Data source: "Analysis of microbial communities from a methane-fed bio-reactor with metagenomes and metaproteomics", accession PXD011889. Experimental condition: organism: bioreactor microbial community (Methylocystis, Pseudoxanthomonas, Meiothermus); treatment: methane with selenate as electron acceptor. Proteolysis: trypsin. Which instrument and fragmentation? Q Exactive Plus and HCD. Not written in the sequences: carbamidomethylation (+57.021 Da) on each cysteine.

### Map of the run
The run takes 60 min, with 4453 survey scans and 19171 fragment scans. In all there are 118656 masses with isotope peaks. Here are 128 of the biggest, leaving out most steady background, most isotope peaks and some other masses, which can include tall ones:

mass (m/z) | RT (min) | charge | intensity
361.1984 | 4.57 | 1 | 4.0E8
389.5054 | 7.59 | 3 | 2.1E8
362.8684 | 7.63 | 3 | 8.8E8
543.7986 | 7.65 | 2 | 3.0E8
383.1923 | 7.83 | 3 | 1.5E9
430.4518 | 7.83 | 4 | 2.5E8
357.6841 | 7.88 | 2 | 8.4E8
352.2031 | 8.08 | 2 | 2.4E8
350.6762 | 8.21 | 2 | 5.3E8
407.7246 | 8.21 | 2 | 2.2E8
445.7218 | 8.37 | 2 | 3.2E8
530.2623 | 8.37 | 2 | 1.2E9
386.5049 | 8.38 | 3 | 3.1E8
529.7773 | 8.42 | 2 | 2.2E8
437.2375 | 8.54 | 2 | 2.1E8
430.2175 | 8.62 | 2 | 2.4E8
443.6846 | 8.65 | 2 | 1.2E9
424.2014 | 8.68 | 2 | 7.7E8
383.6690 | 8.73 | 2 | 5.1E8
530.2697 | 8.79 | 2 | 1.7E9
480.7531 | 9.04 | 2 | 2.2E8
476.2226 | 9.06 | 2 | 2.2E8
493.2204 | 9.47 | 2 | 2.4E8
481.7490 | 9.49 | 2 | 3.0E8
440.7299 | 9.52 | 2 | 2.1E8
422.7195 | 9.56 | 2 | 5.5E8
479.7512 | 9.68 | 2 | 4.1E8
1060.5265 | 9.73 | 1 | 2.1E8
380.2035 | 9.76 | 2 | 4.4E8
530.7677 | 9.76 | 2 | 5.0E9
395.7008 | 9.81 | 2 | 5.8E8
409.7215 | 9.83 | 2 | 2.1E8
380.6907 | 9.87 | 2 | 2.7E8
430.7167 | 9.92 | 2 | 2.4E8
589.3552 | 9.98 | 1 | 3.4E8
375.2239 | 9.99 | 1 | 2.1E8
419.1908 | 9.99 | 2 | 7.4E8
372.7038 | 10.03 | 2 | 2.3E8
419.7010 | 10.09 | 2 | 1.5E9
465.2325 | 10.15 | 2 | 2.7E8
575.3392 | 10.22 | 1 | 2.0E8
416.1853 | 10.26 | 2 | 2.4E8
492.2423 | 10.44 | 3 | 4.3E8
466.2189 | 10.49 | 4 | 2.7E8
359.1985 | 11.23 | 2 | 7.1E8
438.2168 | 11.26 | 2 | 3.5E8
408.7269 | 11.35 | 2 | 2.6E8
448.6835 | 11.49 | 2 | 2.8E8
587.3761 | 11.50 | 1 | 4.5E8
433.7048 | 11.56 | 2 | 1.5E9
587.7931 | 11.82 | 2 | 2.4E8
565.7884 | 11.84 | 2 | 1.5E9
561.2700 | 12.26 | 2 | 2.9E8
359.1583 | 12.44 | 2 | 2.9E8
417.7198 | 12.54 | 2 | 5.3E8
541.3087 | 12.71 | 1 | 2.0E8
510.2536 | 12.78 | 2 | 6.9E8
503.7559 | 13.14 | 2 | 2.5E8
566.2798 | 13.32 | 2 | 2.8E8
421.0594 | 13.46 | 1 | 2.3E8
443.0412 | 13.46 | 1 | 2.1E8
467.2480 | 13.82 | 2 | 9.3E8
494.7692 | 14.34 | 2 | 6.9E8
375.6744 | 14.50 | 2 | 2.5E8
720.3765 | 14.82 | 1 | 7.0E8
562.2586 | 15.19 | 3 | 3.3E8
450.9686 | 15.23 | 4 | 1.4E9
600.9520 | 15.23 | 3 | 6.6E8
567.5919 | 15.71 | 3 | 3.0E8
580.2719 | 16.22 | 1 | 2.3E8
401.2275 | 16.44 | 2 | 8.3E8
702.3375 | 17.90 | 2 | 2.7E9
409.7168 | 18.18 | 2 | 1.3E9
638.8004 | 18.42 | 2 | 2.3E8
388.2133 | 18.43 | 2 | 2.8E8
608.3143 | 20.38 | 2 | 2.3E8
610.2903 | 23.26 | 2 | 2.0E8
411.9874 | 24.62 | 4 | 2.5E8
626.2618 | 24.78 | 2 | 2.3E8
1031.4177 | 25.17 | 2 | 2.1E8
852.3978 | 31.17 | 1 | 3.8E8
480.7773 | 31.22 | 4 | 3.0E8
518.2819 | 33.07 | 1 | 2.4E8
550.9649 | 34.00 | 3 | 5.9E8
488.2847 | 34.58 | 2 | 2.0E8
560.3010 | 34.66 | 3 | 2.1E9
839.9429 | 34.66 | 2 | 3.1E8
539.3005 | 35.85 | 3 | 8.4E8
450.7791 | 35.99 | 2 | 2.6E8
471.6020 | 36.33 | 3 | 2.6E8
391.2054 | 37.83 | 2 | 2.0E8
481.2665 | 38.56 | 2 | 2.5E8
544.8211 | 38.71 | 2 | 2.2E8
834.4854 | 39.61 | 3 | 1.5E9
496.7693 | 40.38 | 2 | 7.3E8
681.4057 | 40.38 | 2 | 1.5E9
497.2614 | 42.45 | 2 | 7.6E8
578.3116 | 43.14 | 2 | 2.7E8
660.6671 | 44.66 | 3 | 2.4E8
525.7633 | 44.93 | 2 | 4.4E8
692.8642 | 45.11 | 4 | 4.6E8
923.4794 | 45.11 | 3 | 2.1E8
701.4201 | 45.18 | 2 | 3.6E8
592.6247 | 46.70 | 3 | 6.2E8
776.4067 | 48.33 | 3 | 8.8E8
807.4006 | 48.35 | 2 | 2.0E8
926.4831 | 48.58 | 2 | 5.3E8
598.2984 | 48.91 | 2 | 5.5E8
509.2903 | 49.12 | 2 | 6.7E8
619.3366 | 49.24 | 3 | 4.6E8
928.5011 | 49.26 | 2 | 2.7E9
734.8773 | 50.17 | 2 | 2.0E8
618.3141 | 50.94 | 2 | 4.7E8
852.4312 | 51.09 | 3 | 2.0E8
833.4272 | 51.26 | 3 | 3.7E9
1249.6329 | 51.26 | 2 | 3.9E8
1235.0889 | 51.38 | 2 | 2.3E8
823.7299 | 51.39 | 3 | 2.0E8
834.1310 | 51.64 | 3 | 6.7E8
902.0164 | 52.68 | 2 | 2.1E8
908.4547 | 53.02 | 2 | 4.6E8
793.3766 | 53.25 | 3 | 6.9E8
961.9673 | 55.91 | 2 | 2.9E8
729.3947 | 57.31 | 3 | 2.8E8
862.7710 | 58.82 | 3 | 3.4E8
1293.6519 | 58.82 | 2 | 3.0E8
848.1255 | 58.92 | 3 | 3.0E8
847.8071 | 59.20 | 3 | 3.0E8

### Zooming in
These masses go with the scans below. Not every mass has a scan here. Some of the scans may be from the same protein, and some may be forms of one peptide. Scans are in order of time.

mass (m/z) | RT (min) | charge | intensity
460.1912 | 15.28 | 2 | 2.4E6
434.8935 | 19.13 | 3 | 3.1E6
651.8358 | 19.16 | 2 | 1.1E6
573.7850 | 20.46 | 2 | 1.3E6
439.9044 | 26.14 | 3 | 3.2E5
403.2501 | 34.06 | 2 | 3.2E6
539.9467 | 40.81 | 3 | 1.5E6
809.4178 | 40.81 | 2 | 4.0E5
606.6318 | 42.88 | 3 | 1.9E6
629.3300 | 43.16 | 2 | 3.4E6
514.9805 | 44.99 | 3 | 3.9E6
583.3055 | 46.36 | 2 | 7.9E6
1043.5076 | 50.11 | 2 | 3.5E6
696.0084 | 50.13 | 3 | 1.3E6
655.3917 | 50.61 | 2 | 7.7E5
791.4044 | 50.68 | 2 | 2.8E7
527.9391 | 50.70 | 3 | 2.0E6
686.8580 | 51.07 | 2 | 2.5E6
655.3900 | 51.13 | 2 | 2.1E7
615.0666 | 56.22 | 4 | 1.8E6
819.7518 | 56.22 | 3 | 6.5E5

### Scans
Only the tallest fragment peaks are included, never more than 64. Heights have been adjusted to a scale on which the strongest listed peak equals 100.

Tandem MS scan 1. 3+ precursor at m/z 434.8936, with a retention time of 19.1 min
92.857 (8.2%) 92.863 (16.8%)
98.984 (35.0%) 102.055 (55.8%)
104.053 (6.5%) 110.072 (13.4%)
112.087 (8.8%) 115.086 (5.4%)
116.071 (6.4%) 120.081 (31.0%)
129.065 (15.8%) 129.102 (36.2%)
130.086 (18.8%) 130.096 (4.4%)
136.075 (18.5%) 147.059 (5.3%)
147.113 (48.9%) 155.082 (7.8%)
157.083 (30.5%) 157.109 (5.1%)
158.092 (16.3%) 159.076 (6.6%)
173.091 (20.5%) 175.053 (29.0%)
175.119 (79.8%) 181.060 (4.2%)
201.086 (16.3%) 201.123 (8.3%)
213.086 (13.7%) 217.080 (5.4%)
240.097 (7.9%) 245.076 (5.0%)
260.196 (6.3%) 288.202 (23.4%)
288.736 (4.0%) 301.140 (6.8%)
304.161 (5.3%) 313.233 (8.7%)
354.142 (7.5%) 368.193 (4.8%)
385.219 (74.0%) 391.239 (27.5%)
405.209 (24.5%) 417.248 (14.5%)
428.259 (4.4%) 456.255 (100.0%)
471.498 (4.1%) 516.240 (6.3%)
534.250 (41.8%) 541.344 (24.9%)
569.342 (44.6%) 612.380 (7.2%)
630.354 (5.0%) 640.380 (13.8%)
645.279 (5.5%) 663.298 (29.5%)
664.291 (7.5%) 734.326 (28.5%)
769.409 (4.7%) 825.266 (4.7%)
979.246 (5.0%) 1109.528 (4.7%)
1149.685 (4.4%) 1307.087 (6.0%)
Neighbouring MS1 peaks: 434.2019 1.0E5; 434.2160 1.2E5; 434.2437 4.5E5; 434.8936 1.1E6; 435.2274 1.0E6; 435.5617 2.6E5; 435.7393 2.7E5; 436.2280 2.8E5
Peak labels: 102.055 Imm-E, 112.087 Imm-R-NH3, 157.109 y1-H2O, 158.092 y1-NH3, 173.091 internal AE-CO, 175.119 y1, 201.086 internal AE, 304.161 y2, 368.193 b3-NH3, 385.219 b3, 405.209 y3, 428.259 a4, 456.255 b4, 516.240 y4-H2O, 534.250 y4, 541.344 a5, 569.342 b5, 612.380 a6, 640.380 b6, 645.279 y5-H2O, 663.298 y5, 734.326 y6, 769.409 b7
Top candidate: RLDAIAEETER
Reliability: very high, 99%
Close rivals: none found
Protein: DNA gyrase subunit B (gyrB_2, A0A9W6GW22, Methylocystis echinoides)

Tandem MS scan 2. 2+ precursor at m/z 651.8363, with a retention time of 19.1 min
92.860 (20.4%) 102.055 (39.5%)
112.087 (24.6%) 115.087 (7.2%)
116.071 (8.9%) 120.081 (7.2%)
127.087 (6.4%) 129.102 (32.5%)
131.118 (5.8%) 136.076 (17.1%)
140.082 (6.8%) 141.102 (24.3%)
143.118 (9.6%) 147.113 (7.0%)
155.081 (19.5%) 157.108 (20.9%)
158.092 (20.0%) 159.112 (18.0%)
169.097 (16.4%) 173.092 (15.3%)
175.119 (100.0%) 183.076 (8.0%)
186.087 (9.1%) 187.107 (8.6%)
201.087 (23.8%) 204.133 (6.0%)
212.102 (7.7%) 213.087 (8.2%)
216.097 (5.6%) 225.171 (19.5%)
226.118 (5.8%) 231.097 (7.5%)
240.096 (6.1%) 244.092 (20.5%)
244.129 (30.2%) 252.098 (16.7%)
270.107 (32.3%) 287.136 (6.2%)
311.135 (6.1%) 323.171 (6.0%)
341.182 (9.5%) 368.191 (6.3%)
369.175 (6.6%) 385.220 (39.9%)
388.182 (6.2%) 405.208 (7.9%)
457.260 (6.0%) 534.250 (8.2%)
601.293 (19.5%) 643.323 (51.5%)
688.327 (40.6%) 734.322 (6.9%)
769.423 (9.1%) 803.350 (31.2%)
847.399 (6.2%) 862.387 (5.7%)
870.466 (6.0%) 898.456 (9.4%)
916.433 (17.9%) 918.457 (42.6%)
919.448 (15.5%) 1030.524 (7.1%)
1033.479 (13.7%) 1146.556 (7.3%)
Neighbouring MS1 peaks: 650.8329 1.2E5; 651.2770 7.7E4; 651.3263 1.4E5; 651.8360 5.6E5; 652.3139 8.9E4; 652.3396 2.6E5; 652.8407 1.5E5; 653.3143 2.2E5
Same neutral mass as scan 1, at another charge and at about the same time. Recurring here: scan 1's b3, b7, y1, y3, y4 and y6.
Peak labels: 102.055 Imm-E, 112.087 Imm-R-NH3, 157.108 y1-H2O, 158.092 y1-NH3, 175.119 y1, 287.136 y2-NH3, 368.191 b3-NH3, 385.220 b3, 388.182 y3-NH3, 405.208 y3, 534.250 y4, 643.323 precursor-NH3 2+, 734.322 y6, 769.423 b7, 847.399 y7, 870.466 a8, 898.456 b8, 918.457 y8, 1033.479 y9, 1146.556 y10
Top candidate: RLDAIAEETER
Reliability: very high, 99%
Close rivals: none found
Protein: DNA gyrase subunit B (gyrB_2, A0A9W6GW22, Methylocystis echinoides)

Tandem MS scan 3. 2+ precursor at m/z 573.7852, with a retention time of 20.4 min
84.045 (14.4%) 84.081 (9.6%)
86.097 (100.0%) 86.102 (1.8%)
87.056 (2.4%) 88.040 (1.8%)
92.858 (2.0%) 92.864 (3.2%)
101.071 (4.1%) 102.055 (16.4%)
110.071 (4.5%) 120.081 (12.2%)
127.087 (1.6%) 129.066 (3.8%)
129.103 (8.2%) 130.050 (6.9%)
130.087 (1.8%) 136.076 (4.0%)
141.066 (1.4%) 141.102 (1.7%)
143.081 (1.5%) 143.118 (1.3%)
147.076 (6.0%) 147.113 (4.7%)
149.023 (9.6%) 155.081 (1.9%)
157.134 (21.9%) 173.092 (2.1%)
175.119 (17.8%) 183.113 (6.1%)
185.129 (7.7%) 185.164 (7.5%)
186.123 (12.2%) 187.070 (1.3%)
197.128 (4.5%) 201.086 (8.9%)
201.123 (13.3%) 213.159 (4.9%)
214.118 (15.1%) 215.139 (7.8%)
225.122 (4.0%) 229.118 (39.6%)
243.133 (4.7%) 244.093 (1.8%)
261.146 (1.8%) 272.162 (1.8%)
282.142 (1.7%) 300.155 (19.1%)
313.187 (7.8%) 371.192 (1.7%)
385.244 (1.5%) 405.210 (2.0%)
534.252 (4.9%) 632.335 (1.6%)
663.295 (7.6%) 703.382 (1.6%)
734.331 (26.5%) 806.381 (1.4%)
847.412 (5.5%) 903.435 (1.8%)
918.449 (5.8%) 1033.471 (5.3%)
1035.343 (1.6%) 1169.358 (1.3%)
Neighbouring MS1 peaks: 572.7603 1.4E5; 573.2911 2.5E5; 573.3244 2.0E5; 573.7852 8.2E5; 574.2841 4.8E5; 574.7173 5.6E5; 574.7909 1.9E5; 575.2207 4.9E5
Against scan 2, the neutral mass is about 156.10 Da lighter. Recurring here: scan 2's y1, y3, y4, y6, y7, y8 and y9. Shifted by that mass: scan 2's b3 to 229.118 (b2 here).
Peak labels: 84.045 Imm-E-H2O, 86.097 Imm-L/I, 88.040 Imm-D, 102.055 Imm-E, 157.134 internal AI-CO, 173.092 internal AE-CO, 175.119 y1, 185.129 internal AI, 187.070 internal DA, 201.086 internal AE, 201.123 a2, 229.118 b2, 272.162 a3, 282.142 b3-H2O, 300.155 b3, 371.192 internal DAIA, 405.210 y3, 534.252 y4, 663.295 y5, 734.331 y6, 847.412 y7, 918.449 y8, 1033.471 y9
Top candidate: LDAIAEETER
Reliability: very high, 99%
Close rivals: none found
Protein: DNA gyrase subunit B (gyrB_2, A0A9W6GW22, Methylocystis echinoides)

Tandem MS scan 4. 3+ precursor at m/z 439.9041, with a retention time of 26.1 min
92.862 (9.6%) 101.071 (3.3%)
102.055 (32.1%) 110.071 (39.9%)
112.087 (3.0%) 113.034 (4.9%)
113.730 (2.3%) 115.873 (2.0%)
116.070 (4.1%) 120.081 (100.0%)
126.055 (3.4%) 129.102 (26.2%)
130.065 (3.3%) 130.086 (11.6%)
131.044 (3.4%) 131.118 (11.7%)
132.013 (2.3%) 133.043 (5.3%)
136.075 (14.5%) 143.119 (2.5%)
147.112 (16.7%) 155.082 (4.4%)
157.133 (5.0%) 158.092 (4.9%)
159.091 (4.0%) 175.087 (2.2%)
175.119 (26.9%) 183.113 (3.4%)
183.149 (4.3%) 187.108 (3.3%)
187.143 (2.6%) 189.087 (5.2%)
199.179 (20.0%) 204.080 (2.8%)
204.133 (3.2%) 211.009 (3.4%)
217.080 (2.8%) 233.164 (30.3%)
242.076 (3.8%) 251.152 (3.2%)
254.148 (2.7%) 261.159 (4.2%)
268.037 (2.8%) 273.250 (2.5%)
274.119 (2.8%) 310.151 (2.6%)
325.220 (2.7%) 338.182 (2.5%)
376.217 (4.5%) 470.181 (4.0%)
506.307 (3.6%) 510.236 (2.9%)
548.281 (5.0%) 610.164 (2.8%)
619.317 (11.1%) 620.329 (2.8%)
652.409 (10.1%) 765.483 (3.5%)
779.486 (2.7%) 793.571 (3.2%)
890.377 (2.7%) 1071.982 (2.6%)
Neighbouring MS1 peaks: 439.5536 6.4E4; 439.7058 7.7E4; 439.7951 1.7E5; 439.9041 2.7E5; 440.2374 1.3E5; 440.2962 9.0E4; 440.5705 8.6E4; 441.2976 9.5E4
Peak labels: none made
Top candidate: unidentified

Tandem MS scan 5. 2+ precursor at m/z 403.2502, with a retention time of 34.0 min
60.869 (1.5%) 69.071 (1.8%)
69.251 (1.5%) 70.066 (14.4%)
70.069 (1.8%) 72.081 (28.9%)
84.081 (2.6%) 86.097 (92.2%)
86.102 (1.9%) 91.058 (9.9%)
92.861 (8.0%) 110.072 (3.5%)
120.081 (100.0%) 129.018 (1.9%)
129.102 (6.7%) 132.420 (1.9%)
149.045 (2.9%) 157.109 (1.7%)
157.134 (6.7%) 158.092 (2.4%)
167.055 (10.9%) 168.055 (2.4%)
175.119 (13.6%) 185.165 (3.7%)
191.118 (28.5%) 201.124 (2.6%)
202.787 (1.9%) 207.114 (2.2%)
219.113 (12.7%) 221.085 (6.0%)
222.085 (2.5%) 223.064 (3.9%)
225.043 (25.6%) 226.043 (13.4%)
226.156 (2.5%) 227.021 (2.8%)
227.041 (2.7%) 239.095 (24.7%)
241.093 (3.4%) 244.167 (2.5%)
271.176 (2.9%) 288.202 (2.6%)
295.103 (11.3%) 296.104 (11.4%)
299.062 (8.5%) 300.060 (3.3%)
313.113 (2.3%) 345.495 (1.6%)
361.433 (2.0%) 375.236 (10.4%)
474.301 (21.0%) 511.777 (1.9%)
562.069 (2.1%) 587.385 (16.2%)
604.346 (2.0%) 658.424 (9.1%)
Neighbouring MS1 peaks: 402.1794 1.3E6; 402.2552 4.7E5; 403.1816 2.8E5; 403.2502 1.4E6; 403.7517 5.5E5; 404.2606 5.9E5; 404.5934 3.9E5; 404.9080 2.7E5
Peak labels: 72.081 Imm-V, 86.097 Imm-L/I, 120.081 Imm-F, 157.109 y1-H2O, 158.092 y1-NH3, 175.119 y1, 191.118 a2, 201.124 internal SI, 219.113 b2, 271.176 y2-NH3, 288.202 y2, 375.236 y3, 474.301 y4, 587.385 y5, 658.424 y6
Top candidate: FAIVSIR
Reliability: very high, 99%
Close rivals: none found
Protein: Peptidase S9 (ptrB, A0A9W6GWT4, Methylocystis echinoides)

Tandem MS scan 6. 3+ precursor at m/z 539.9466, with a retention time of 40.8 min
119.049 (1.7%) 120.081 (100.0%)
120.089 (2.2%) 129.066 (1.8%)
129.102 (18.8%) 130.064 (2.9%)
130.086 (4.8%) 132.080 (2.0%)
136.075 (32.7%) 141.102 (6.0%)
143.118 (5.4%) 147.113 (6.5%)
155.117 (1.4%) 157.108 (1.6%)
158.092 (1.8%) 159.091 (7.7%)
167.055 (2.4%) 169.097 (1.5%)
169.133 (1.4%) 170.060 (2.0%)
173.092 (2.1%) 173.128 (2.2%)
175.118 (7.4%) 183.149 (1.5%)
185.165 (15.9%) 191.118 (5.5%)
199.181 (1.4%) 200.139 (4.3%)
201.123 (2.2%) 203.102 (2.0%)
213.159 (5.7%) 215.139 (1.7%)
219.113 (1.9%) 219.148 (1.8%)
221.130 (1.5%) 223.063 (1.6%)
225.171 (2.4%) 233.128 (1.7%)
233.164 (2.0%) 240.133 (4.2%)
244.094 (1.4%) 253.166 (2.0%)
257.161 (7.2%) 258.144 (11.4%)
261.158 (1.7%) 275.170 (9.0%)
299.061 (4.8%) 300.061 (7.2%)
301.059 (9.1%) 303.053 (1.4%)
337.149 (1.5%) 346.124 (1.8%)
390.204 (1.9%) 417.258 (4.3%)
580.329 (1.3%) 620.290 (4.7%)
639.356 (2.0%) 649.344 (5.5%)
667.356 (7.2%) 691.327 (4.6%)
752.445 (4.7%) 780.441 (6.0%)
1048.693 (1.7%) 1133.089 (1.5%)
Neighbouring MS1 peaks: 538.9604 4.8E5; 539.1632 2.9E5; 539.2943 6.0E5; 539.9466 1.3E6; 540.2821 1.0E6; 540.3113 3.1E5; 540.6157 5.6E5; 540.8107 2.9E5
Peak labels: 120.081 Imm-F, 129.102 y1-H2O, 130.086 y1-NH3, 136.075 Imm-Y, 147.113 y1, 173.092 internal AT, 173.128 internal SL-CO, 191.118 internal FA-CO, 201.123 internal SL, 219.113 internal FA, 233.164 internal LF-CO, 244.094 internal DQ, 253.166 b2-NH3, 257.161 y2-H2O, 258.144 y2-NH3, 261.158 internal LF, 275.170 y2, 346.124 internal TED, 390.204 y3, 417.258 b3, 580.329 b4, 620.290 y5, 649.344 b5-H2O, 667.356 b5, 691.327 y6, 752.445 a6, 780.441 b6
Top candidate: RLFYSLFATEDQK
Reliability: very high, 99%
Close rivals: none found
Protein: enoyl-CoA hydratase (LMG27198_28830, A0A9W6LSX1, Methylocystis echinoides)

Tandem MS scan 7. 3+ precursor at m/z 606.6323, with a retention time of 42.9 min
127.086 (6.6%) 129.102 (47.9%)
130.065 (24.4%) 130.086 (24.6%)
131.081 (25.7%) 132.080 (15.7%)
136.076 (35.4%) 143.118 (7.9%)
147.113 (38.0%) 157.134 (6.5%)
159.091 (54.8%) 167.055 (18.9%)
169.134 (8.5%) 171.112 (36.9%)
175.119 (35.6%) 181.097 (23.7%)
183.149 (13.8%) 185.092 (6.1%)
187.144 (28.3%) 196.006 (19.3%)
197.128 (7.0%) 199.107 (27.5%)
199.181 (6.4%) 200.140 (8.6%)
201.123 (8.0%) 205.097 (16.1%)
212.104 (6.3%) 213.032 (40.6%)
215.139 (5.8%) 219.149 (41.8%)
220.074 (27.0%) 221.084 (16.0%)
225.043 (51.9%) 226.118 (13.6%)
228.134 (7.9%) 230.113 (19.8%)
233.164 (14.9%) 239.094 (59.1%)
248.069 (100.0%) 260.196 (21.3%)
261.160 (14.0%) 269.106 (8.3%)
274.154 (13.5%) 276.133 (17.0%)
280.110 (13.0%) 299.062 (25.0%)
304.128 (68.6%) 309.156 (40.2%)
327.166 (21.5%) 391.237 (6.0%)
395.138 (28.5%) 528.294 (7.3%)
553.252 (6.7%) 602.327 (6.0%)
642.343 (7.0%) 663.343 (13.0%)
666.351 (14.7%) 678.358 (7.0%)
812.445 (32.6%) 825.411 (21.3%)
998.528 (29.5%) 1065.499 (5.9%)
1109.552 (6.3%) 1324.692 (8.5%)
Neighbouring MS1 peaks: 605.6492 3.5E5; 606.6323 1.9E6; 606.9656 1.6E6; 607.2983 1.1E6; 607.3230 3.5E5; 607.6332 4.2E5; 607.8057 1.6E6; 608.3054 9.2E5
Peak labels: 129.102 y1-H2O, 130.086 y1-NH3, 147.113 y1, 159.091 Imm-W, 220.074 a2, 248.069 b2, 260.196 y2, 309.156 internal PTQ-H2O, 327.166 internal PTQ, 391.237 y3, 395.138 b3, 528.294 y4, 642.343 y5, 812.445 y7, 998.528 y8, 1109.552 y9-NH3, 1324.692 y11
Top candidate: SCFVPTQWGLNHMLK
Reliability: very high, 99%
Close rivals: none found
Protein: DUF1698 domain-containing protein (F7D13_04240, A0ABX6EEP9, Methylocystis rosea)

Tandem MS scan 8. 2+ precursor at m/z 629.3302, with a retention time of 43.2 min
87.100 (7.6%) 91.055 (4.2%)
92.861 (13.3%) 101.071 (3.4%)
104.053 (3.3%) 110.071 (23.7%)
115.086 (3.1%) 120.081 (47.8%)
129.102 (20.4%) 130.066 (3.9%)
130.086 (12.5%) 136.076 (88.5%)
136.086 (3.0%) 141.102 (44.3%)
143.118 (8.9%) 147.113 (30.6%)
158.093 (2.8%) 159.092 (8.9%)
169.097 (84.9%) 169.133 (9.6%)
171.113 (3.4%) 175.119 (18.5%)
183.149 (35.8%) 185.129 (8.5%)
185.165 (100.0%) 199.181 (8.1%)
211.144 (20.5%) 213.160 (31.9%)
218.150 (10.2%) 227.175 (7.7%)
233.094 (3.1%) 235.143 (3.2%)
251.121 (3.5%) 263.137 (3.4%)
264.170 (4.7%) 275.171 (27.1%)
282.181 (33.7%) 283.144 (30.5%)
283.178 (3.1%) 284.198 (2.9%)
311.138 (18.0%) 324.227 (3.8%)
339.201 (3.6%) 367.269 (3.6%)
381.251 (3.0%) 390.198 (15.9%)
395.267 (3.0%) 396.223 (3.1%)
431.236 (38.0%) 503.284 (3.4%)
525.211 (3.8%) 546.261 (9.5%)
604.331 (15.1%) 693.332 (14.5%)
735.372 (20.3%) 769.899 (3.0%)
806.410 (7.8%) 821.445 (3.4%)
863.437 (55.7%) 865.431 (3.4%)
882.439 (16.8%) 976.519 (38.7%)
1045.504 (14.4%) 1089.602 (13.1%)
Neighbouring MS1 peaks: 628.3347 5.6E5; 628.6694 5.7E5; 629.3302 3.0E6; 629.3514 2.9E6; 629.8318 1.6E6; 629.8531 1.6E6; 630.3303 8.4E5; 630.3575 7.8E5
Peak labels: 104.053 Imm-M, 120.081 Imm-F, 129.102 y1-H2O, 130.086 y1-NH3, 136.076 Imm-Y, 147.113 y1, 185.165 a2, 213.160 b2, 218.150 y2, 275.171 y3, 390.198 y4, 503.284 y5, 604.331 y6, 735.372 y7, 882.439 y8, 1045.504 y9
Top candidate: LVYFMTIDGAK
Reliability: very high, 99%
Close rivals: none found
Protein: 3-hydroxyacyl-[acyl-carrier-protein] dehydratase FabZ (fabZ, A0A9W6GVT0, Methylocystis echinoides)

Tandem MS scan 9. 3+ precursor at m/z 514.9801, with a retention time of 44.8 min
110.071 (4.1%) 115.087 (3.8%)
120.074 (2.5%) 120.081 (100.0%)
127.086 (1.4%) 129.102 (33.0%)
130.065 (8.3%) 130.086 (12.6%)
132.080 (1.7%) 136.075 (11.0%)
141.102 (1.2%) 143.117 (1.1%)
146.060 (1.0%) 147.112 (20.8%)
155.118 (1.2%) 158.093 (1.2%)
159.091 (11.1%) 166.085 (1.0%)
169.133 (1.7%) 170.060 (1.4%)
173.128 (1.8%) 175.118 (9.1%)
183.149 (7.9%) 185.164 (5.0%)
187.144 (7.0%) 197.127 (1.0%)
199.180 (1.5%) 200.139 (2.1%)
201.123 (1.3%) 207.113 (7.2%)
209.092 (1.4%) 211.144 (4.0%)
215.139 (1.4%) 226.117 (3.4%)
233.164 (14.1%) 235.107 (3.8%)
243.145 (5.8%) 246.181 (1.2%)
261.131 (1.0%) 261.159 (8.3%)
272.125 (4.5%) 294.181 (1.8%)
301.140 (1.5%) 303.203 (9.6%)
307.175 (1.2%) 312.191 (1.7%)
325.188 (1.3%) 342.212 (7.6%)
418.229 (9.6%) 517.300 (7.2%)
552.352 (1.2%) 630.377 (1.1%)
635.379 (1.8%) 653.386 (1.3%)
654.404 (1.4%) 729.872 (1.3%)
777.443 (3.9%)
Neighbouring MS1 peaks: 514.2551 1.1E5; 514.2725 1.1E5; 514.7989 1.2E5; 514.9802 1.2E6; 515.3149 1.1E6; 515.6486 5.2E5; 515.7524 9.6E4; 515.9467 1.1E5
Peak labels: 120.081 Imm-F, 129.102 y1-H2O, 130.086 y1-NH3, 147.112 y1, 169.133 internal VP-CO, 183.149 internal PL-CO, 187.144 internal LT-CO, 197.127 internal VP, 211.144 internal PL, 215.139 internal LT, 226.117 b2-NH3, 233.164 internal IF-CO, 243.145 b2, 246.181 y2, 261.159 internal IF, 272.125 internal VN[+0.9840]G, 294.181 internal PLT-H2O, 303.203 y3, 307.175 y6-NH3 2+, 312.191 internal PLT, 325.188 b3-NH3, 342.212 b3, 418.229 y4, 517.300 y5, 552.352 b5, 630.377 y6, 635.379 b6-H2O, 777.443 y7
Top candidate: NKVPLTIFLVN[+0.9840]GVK
Reliability: very high, 99%
Close rivals: none found
Protein: RNA-binding protein Hfq (hfq, A0A9W6GUX6, Methylocystis echinoides)

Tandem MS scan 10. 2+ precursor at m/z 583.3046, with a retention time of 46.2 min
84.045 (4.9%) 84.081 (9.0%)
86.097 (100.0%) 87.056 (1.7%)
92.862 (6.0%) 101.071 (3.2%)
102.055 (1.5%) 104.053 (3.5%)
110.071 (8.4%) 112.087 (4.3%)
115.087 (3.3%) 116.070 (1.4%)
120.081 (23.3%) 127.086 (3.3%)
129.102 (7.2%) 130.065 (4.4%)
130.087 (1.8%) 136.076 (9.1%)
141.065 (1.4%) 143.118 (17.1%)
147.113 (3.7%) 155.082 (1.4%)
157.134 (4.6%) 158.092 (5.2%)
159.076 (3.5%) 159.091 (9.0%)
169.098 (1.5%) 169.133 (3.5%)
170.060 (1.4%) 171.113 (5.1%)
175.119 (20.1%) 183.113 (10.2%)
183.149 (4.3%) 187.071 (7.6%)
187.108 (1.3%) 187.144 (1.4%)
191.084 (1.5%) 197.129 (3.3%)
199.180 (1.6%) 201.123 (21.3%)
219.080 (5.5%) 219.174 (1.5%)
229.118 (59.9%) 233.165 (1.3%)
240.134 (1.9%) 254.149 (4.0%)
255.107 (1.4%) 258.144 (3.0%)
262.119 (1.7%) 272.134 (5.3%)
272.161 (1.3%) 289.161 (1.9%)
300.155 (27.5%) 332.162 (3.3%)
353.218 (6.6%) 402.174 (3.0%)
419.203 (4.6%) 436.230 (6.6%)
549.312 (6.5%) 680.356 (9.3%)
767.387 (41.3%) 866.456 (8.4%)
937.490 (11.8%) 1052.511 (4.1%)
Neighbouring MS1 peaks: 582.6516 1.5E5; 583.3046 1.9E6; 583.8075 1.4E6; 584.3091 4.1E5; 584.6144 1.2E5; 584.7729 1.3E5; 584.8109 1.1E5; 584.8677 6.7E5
Peak labels: 86.097 Imm-L/I, 87.056 Imm-N, 104.053 Imm-M, 112.087 Imm-R-NH3, 120.081 Imm-F, 143.118 internal AV-CO, 158.092 y1-NH3, 159.076 internal DA-CO, 169.098 internal VS-H2O, 171.113 internal AV, 175.119 y1, 187.071 internal DA, 187.108 internal VS, 191.084 internal SM-CO, 201.123 a2, 219.080 internal SM, 229.118 b2, 240.134 internal AVS-H2O, 258.144 internal AVS, 262.119 internal FN, 272.134 y2-NH3, 272.161 a3, 289.161 y2, 300.155 b3, 332.162 internal SMI, 419.203 y3-NH3, 436.230 y3, 549.312 y4, 680.356 y5, 767.387 y6, 866.456 y7, 937.490 y8, 1052.511 y9
Top candidate: LDAVSMIFNR
Reliability: very high, 99%
Close rivals: none found
Protein: Cytochrome c domain-containing protein (F7D13_03955, A0ABX6EEU9, Methylocystis rosea)

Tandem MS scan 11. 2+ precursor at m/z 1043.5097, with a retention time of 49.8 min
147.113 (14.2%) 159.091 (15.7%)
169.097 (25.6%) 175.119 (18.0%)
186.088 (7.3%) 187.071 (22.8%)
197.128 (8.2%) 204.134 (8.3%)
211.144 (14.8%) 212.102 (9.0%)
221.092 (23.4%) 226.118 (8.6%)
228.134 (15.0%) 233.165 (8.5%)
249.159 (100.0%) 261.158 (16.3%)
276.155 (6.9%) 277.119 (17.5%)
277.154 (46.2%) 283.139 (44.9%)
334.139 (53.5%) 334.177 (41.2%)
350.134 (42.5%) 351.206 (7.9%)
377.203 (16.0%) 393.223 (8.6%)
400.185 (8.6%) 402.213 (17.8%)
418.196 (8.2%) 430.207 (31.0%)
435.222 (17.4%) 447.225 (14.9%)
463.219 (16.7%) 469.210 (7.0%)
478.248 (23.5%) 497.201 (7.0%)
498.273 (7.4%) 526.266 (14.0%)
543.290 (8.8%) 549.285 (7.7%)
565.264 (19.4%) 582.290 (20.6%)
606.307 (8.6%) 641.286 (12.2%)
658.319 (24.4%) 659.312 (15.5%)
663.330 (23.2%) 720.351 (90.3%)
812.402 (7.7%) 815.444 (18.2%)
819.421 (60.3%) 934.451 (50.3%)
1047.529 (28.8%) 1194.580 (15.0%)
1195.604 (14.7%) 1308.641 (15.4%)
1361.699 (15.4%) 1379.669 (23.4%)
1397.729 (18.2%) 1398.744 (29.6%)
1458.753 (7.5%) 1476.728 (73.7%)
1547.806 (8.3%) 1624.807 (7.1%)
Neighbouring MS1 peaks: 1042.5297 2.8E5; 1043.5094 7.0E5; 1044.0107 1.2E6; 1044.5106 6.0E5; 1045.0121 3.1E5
Peak labels: 147.113 y1, 169.097 internal PA, 186.088 internal AN, 187.071 internal GE, 221.092 internal YG, 233.165 internal FL-CO, 249.159 a2, 261.158 internal FL, 276.155 y2, 277.119 internal EF, 277.154 b2, 283.139 internal PAN, 334.139 internal GEF, 334.177 b3, 350.134 internal YGE, 377.203 y3, 430.207 internal FPAN, 435.222 a4, 463.219 b4, 478.248 y4, 497.201 internal YGEF, 543.290 internal PANFL, 549.285 y5, 606.307 y6, 658.319 internal PANFLD, 663.330 y7, 720.351 y8, 812.402 y16 2+, 819.421 y9, 934.451 y10, 1047.529 y11, 1308.641 y13, 1379.669 y14, 1476.728 y15
Top candidate: LYGEFPANFLDVGGGATTEK
Reliability: very high, 99%
Close rivals: none found
Protein: a variant or close relative of Succinate--CoA ligase [ADP-forming] subunit beta (sucC_1, A0A9W6GSV9, Methylocystis echinoides)

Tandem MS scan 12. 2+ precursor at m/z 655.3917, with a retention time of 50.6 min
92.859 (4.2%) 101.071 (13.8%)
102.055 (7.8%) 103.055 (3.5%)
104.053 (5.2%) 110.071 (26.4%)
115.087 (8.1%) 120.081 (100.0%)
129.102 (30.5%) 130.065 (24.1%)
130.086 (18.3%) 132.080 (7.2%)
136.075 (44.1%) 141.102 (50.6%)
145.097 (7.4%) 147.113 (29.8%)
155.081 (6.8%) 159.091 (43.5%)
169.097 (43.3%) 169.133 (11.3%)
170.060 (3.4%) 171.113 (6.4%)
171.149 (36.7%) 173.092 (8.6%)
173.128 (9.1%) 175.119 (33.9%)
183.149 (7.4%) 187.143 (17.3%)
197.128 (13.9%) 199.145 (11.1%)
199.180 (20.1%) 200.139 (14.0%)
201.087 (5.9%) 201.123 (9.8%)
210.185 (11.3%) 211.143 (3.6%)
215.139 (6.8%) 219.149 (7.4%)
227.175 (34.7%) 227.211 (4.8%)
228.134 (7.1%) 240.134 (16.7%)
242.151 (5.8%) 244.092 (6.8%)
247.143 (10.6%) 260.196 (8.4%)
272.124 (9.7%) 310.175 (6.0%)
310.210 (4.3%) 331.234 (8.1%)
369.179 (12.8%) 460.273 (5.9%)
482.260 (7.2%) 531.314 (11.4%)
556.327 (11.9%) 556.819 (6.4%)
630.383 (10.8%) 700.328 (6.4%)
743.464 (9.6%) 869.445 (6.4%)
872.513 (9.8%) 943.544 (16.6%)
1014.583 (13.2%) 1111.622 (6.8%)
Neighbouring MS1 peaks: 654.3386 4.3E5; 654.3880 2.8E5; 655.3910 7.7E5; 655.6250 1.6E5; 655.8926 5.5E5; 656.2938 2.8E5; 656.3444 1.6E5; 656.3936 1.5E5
Peak labels: none made
Top candidate: no peptide assigned

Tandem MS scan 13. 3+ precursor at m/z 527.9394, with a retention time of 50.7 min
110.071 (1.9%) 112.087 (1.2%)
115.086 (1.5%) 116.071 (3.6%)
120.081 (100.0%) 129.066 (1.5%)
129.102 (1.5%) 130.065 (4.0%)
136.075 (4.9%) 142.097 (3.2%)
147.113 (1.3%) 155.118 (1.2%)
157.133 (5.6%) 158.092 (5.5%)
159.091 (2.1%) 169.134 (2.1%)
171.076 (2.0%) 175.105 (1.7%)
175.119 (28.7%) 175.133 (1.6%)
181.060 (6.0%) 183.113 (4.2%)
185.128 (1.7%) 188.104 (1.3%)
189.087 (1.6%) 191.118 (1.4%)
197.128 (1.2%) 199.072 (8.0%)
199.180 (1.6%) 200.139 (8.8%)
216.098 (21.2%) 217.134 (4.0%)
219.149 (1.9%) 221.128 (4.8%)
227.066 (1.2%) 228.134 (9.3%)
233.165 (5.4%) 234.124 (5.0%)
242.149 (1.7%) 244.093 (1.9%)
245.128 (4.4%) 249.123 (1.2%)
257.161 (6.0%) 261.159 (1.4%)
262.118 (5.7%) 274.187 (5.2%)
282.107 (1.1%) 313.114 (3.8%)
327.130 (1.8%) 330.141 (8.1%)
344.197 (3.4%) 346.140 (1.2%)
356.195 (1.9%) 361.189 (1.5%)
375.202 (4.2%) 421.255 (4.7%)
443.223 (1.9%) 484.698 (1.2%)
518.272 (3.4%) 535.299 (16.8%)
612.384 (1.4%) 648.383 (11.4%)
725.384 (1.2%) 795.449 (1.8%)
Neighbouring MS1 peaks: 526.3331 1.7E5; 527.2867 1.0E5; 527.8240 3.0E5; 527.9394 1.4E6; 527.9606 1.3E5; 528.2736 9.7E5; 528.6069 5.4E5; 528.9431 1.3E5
Peak labels: 112.087 Imm-R-NH3, 120.081 Imm-F, 158.092 y1-NH3, 175.119 y1, 188.104 a2, 199.072 b2-NH3, 200.139 internal NL-CO, 216.098 b2, 221.128 internal TF-CO, 228.134 internal NL, 233.165 internal FL-CO, 234.124 internal NF-CO, 242.149 internal LQ, 244.093 internal QD, 249.123 internal TF, 257.161 y2-NH3, 261.159 internal FL, 262.118 internal NF, 274.187 y2, 313.114 b3-NH3, 330.141 b3, 356.195 internal QNL, 361.189 internal NFV, 375.202 internal FLN, 421.255 y3, 443.223 b4, 518.272 y4-NH3, 535.299 y4, 648.383 y5, 795.449 y6
Top candidate: SQNLQDTFLNFVR
Reliability: very high, 99%
Close rivals: none found
Protein: RNA-binding protein Hfq (hfq, A0A9W6GUX6, Methylocystis echinoides)

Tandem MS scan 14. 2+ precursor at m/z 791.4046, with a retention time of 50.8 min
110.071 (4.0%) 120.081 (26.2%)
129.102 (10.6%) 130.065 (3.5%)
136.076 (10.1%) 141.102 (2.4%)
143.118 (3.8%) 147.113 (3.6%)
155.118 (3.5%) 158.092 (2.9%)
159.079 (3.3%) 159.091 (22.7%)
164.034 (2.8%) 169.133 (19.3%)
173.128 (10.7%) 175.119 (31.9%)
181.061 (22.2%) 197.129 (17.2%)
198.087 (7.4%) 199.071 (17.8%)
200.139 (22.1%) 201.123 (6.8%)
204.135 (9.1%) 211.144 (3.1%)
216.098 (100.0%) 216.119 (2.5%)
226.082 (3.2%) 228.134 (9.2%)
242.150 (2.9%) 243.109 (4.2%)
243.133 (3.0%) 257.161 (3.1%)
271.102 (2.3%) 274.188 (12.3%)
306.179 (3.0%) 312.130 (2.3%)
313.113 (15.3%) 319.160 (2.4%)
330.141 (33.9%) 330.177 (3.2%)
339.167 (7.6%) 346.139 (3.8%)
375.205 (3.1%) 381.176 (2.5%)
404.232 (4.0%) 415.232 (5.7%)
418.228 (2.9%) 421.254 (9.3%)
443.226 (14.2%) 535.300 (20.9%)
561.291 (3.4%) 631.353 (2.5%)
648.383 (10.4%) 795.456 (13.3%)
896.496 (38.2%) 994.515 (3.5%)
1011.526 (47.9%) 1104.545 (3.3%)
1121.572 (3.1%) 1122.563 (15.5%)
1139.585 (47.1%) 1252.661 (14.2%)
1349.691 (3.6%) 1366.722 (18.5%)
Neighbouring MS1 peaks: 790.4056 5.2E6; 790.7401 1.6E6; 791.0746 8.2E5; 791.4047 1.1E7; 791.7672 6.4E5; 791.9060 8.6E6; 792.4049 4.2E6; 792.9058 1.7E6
Same neutral mass as scan 13, in a different charge state and at about the same time. The peaks in common include that scan's b3, b4, y1, y2, y3, y4, y5 and y6.
Peak labels: 120.081 Imm-F, 158.092 y1-NH3, 175.119 y1, 198.087 b2-H2O, 199.071 b2-NH3, 200.139 internal NL-CO, 216.098 b2, 228.134 internal NL, 242.150 internal LQ, 243.109 internal QN, 257.161 y2-NH3, 274.188 y2, 312.130 b3-H2O, 313.113 b3-NH3, 330.141 b3, 375.205 internal FLN, 404.232 y3-NH3, 415.232 a4, 421.254 y3, 443.226 b4, 535.300 y4, 561.291 y9-H2O 2+, 631.353 y5-NH3, 648.383 y5, 795.456 y6, 896.496 y7, 1011.526 y8, 1121.572 y9-H2O, 1122.563 y9-NH3, 1139.585 y9, 1252.661 y10, 1349.691 y11-NH3, 1366.722 y11
Top candidate: SQNLQDTFLNFVR
Reliability: very high, 99%
Close rivals: none found
Protein: RNA-binding protein Hfq (hfq, A0A9W6GUX6, Methylocystis echinoides)

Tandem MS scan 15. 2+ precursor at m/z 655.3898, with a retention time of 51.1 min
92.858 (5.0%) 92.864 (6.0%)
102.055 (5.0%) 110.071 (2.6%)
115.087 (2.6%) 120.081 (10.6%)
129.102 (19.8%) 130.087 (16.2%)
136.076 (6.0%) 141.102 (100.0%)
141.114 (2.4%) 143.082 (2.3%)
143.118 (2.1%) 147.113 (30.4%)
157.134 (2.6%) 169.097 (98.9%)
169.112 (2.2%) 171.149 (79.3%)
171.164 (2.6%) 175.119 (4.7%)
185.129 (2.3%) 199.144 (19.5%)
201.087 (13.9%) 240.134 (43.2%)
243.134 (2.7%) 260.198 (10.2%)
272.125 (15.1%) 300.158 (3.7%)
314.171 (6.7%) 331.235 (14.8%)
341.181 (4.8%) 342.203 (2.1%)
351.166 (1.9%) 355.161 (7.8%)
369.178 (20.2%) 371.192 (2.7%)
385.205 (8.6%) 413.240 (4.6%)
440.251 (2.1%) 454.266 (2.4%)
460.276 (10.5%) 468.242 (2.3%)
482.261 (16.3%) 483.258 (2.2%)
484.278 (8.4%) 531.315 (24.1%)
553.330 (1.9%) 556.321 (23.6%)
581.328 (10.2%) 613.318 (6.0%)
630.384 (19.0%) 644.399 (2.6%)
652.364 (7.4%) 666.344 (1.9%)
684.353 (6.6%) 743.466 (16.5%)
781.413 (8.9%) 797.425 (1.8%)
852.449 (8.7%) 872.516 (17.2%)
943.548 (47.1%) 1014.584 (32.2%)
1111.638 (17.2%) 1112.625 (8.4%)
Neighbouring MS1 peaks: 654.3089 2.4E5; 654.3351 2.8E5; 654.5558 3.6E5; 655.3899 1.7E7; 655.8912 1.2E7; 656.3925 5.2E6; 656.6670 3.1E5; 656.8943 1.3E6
Peak labels: none made
Top candidate: no reliable match

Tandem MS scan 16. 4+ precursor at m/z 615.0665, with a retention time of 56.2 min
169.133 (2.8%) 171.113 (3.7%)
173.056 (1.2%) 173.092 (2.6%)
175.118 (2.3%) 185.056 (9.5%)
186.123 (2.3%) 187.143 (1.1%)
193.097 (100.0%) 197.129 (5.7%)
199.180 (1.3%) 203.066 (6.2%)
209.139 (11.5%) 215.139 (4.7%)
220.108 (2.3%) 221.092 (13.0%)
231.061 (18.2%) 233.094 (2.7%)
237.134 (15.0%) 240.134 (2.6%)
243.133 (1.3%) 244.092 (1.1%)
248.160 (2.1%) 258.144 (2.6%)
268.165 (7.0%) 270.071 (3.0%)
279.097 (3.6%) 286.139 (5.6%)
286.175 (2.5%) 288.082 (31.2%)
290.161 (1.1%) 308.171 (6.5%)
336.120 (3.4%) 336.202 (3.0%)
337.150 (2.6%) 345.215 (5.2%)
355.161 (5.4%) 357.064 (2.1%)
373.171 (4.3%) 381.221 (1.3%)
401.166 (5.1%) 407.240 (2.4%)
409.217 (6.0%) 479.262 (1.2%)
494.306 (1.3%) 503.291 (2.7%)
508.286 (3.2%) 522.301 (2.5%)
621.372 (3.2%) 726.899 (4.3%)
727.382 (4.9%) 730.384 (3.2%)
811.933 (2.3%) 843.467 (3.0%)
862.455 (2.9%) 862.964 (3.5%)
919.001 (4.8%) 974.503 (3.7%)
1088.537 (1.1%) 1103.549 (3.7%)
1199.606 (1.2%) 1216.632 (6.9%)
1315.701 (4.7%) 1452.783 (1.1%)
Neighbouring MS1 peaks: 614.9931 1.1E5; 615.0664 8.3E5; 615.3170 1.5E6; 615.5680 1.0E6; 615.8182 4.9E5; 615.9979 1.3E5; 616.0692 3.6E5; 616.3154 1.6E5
Peak labels: 171.113 internal GL, 173.056 internal DG, 173.092 internal TA, 187.143 internal LT-CO, 193.097 a2, 197.129 internal LT-H2O, 203.066 internal DD-CO, 209.139 internal VH-CO, 215.139 internal LT, 221.092 b2, 231.061 internal DD, 237.134 internal VH, 243.133 internal LE, 248.160 y2, 268.165 internal LTA-H2O, 279.097 internal YD, 286.139 internal DGL, 286.175 internal LTA, 288.082 internal DDG, 308.171 internal AVH, 336.120 b3, 336.202 internal VHV, 345.215 y3, 401.166 internal DDGL, 407.240 internal AVHV, 409.217 internal TAVH, 479.262 internal HVLE, 730.384 y6, 811.933 y14 2+, 843.467 y7, 862.455 y15 2+, 862.964 y15 2+ 13C, 919.001 y16 2+, 974.503 y8, 1103.549 y9, 1199.606 y10-NH3, 1216.632 y10, 1315.701 y11
Top candidate: GYDDGLLTAVHVLEMLDRNPTK
Reliability: very high, 99%
Close rivals: none found
Protein: Phosphomannomutase/phosphoglucomutase (EHO51_05065, A0A3G8M3C4, Methylocystis rosea)

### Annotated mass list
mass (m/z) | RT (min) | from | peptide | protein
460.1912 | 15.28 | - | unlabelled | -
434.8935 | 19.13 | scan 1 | RLDAIAEETER | DNA gyrase subunit B (A0A9W6GW22)
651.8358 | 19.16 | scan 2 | RLDAIAEETER | DNA gyrase subunit B (A0A9W6GW22)
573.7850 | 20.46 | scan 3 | LDAIAEETER | DNA gyrase subunit B (A0A9W6GW22)
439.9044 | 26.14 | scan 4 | unlabelled | -
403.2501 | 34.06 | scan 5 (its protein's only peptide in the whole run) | FAIVSIR | ptrB (rests on one peptide)
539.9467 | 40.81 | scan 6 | RLFYSLFATEDQK | enoyl-CoA hydratase (A0A9W6LSX1)
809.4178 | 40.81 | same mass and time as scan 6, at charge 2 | RLFYSLFATEDQK | enoyl-CoA hydratase (A0A9W6LSX1)
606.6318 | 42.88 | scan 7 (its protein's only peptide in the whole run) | SCFVPTQWGLNHMLK | DUF1698 domain-containing protein (A0ABX6EEP9) (rests on one peptide)
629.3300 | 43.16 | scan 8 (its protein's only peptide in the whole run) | LVYFMTIDGAK | fabZ (rests on one peptide)
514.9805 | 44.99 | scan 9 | NKVPLTIFLVN[+0.9840]GVK | hfq
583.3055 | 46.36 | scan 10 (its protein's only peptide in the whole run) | LDAVSMIFNR | Cytochrome c domain-containing protein (A0ABX6EEU9) (rests on one peptide)
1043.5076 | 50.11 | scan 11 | LYGEFPANFLDVGGGATTEK | a variant or close relative of Succinate--CoA ligase [ADP-forming] subunit beta (A0A9W6GSV9)
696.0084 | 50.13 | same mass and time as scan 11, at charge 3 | LYGEFPANFLDVGGGATTEK | a variant or close relative of Succinate--CoA ligase [ADP-forming] subunit beta (A0A9W6GSV9)
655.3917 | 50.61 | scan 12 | unlabelled | -
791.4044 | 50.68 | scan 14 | SQNLQDTFLNFVR | hfq
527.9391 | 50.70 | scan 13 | SQNLQDTFLNFVR | hfq
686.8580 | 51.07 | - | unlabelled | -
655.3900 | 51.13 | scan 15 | unlabelled | -
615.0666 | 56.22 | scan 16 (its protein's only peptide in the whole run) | GYDDGLLTAVHVLEMLDRNPTK | Phosphomannomutase/phosphoglucomutase (A0A3G8M3C4) (rests on one peptide)
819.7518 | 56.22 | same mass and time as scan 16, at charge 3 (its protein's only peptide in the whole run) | GYDDGLLTAVHVLEMLDRNPTK | Phosphomannomutase/phosphoglucomutase (A0A3G8M3C4) (rests on one peptide)

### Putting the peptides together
- Scans 1, 2 and 3: 2 peptides of DNA gyrase subunit B (gyrB_2, A0A9W6GW22, Methylocystis echinoides). These scans cover residues 649-659 of its 812 residues.
- Scans 9, 13 and 14: 2 peptides of RNA-binding protein Hfq (hfq, A0A9W6GUX6, Methylocystis echinoides). These scans cover residues 6-18 and 20-33 of its 87 residues.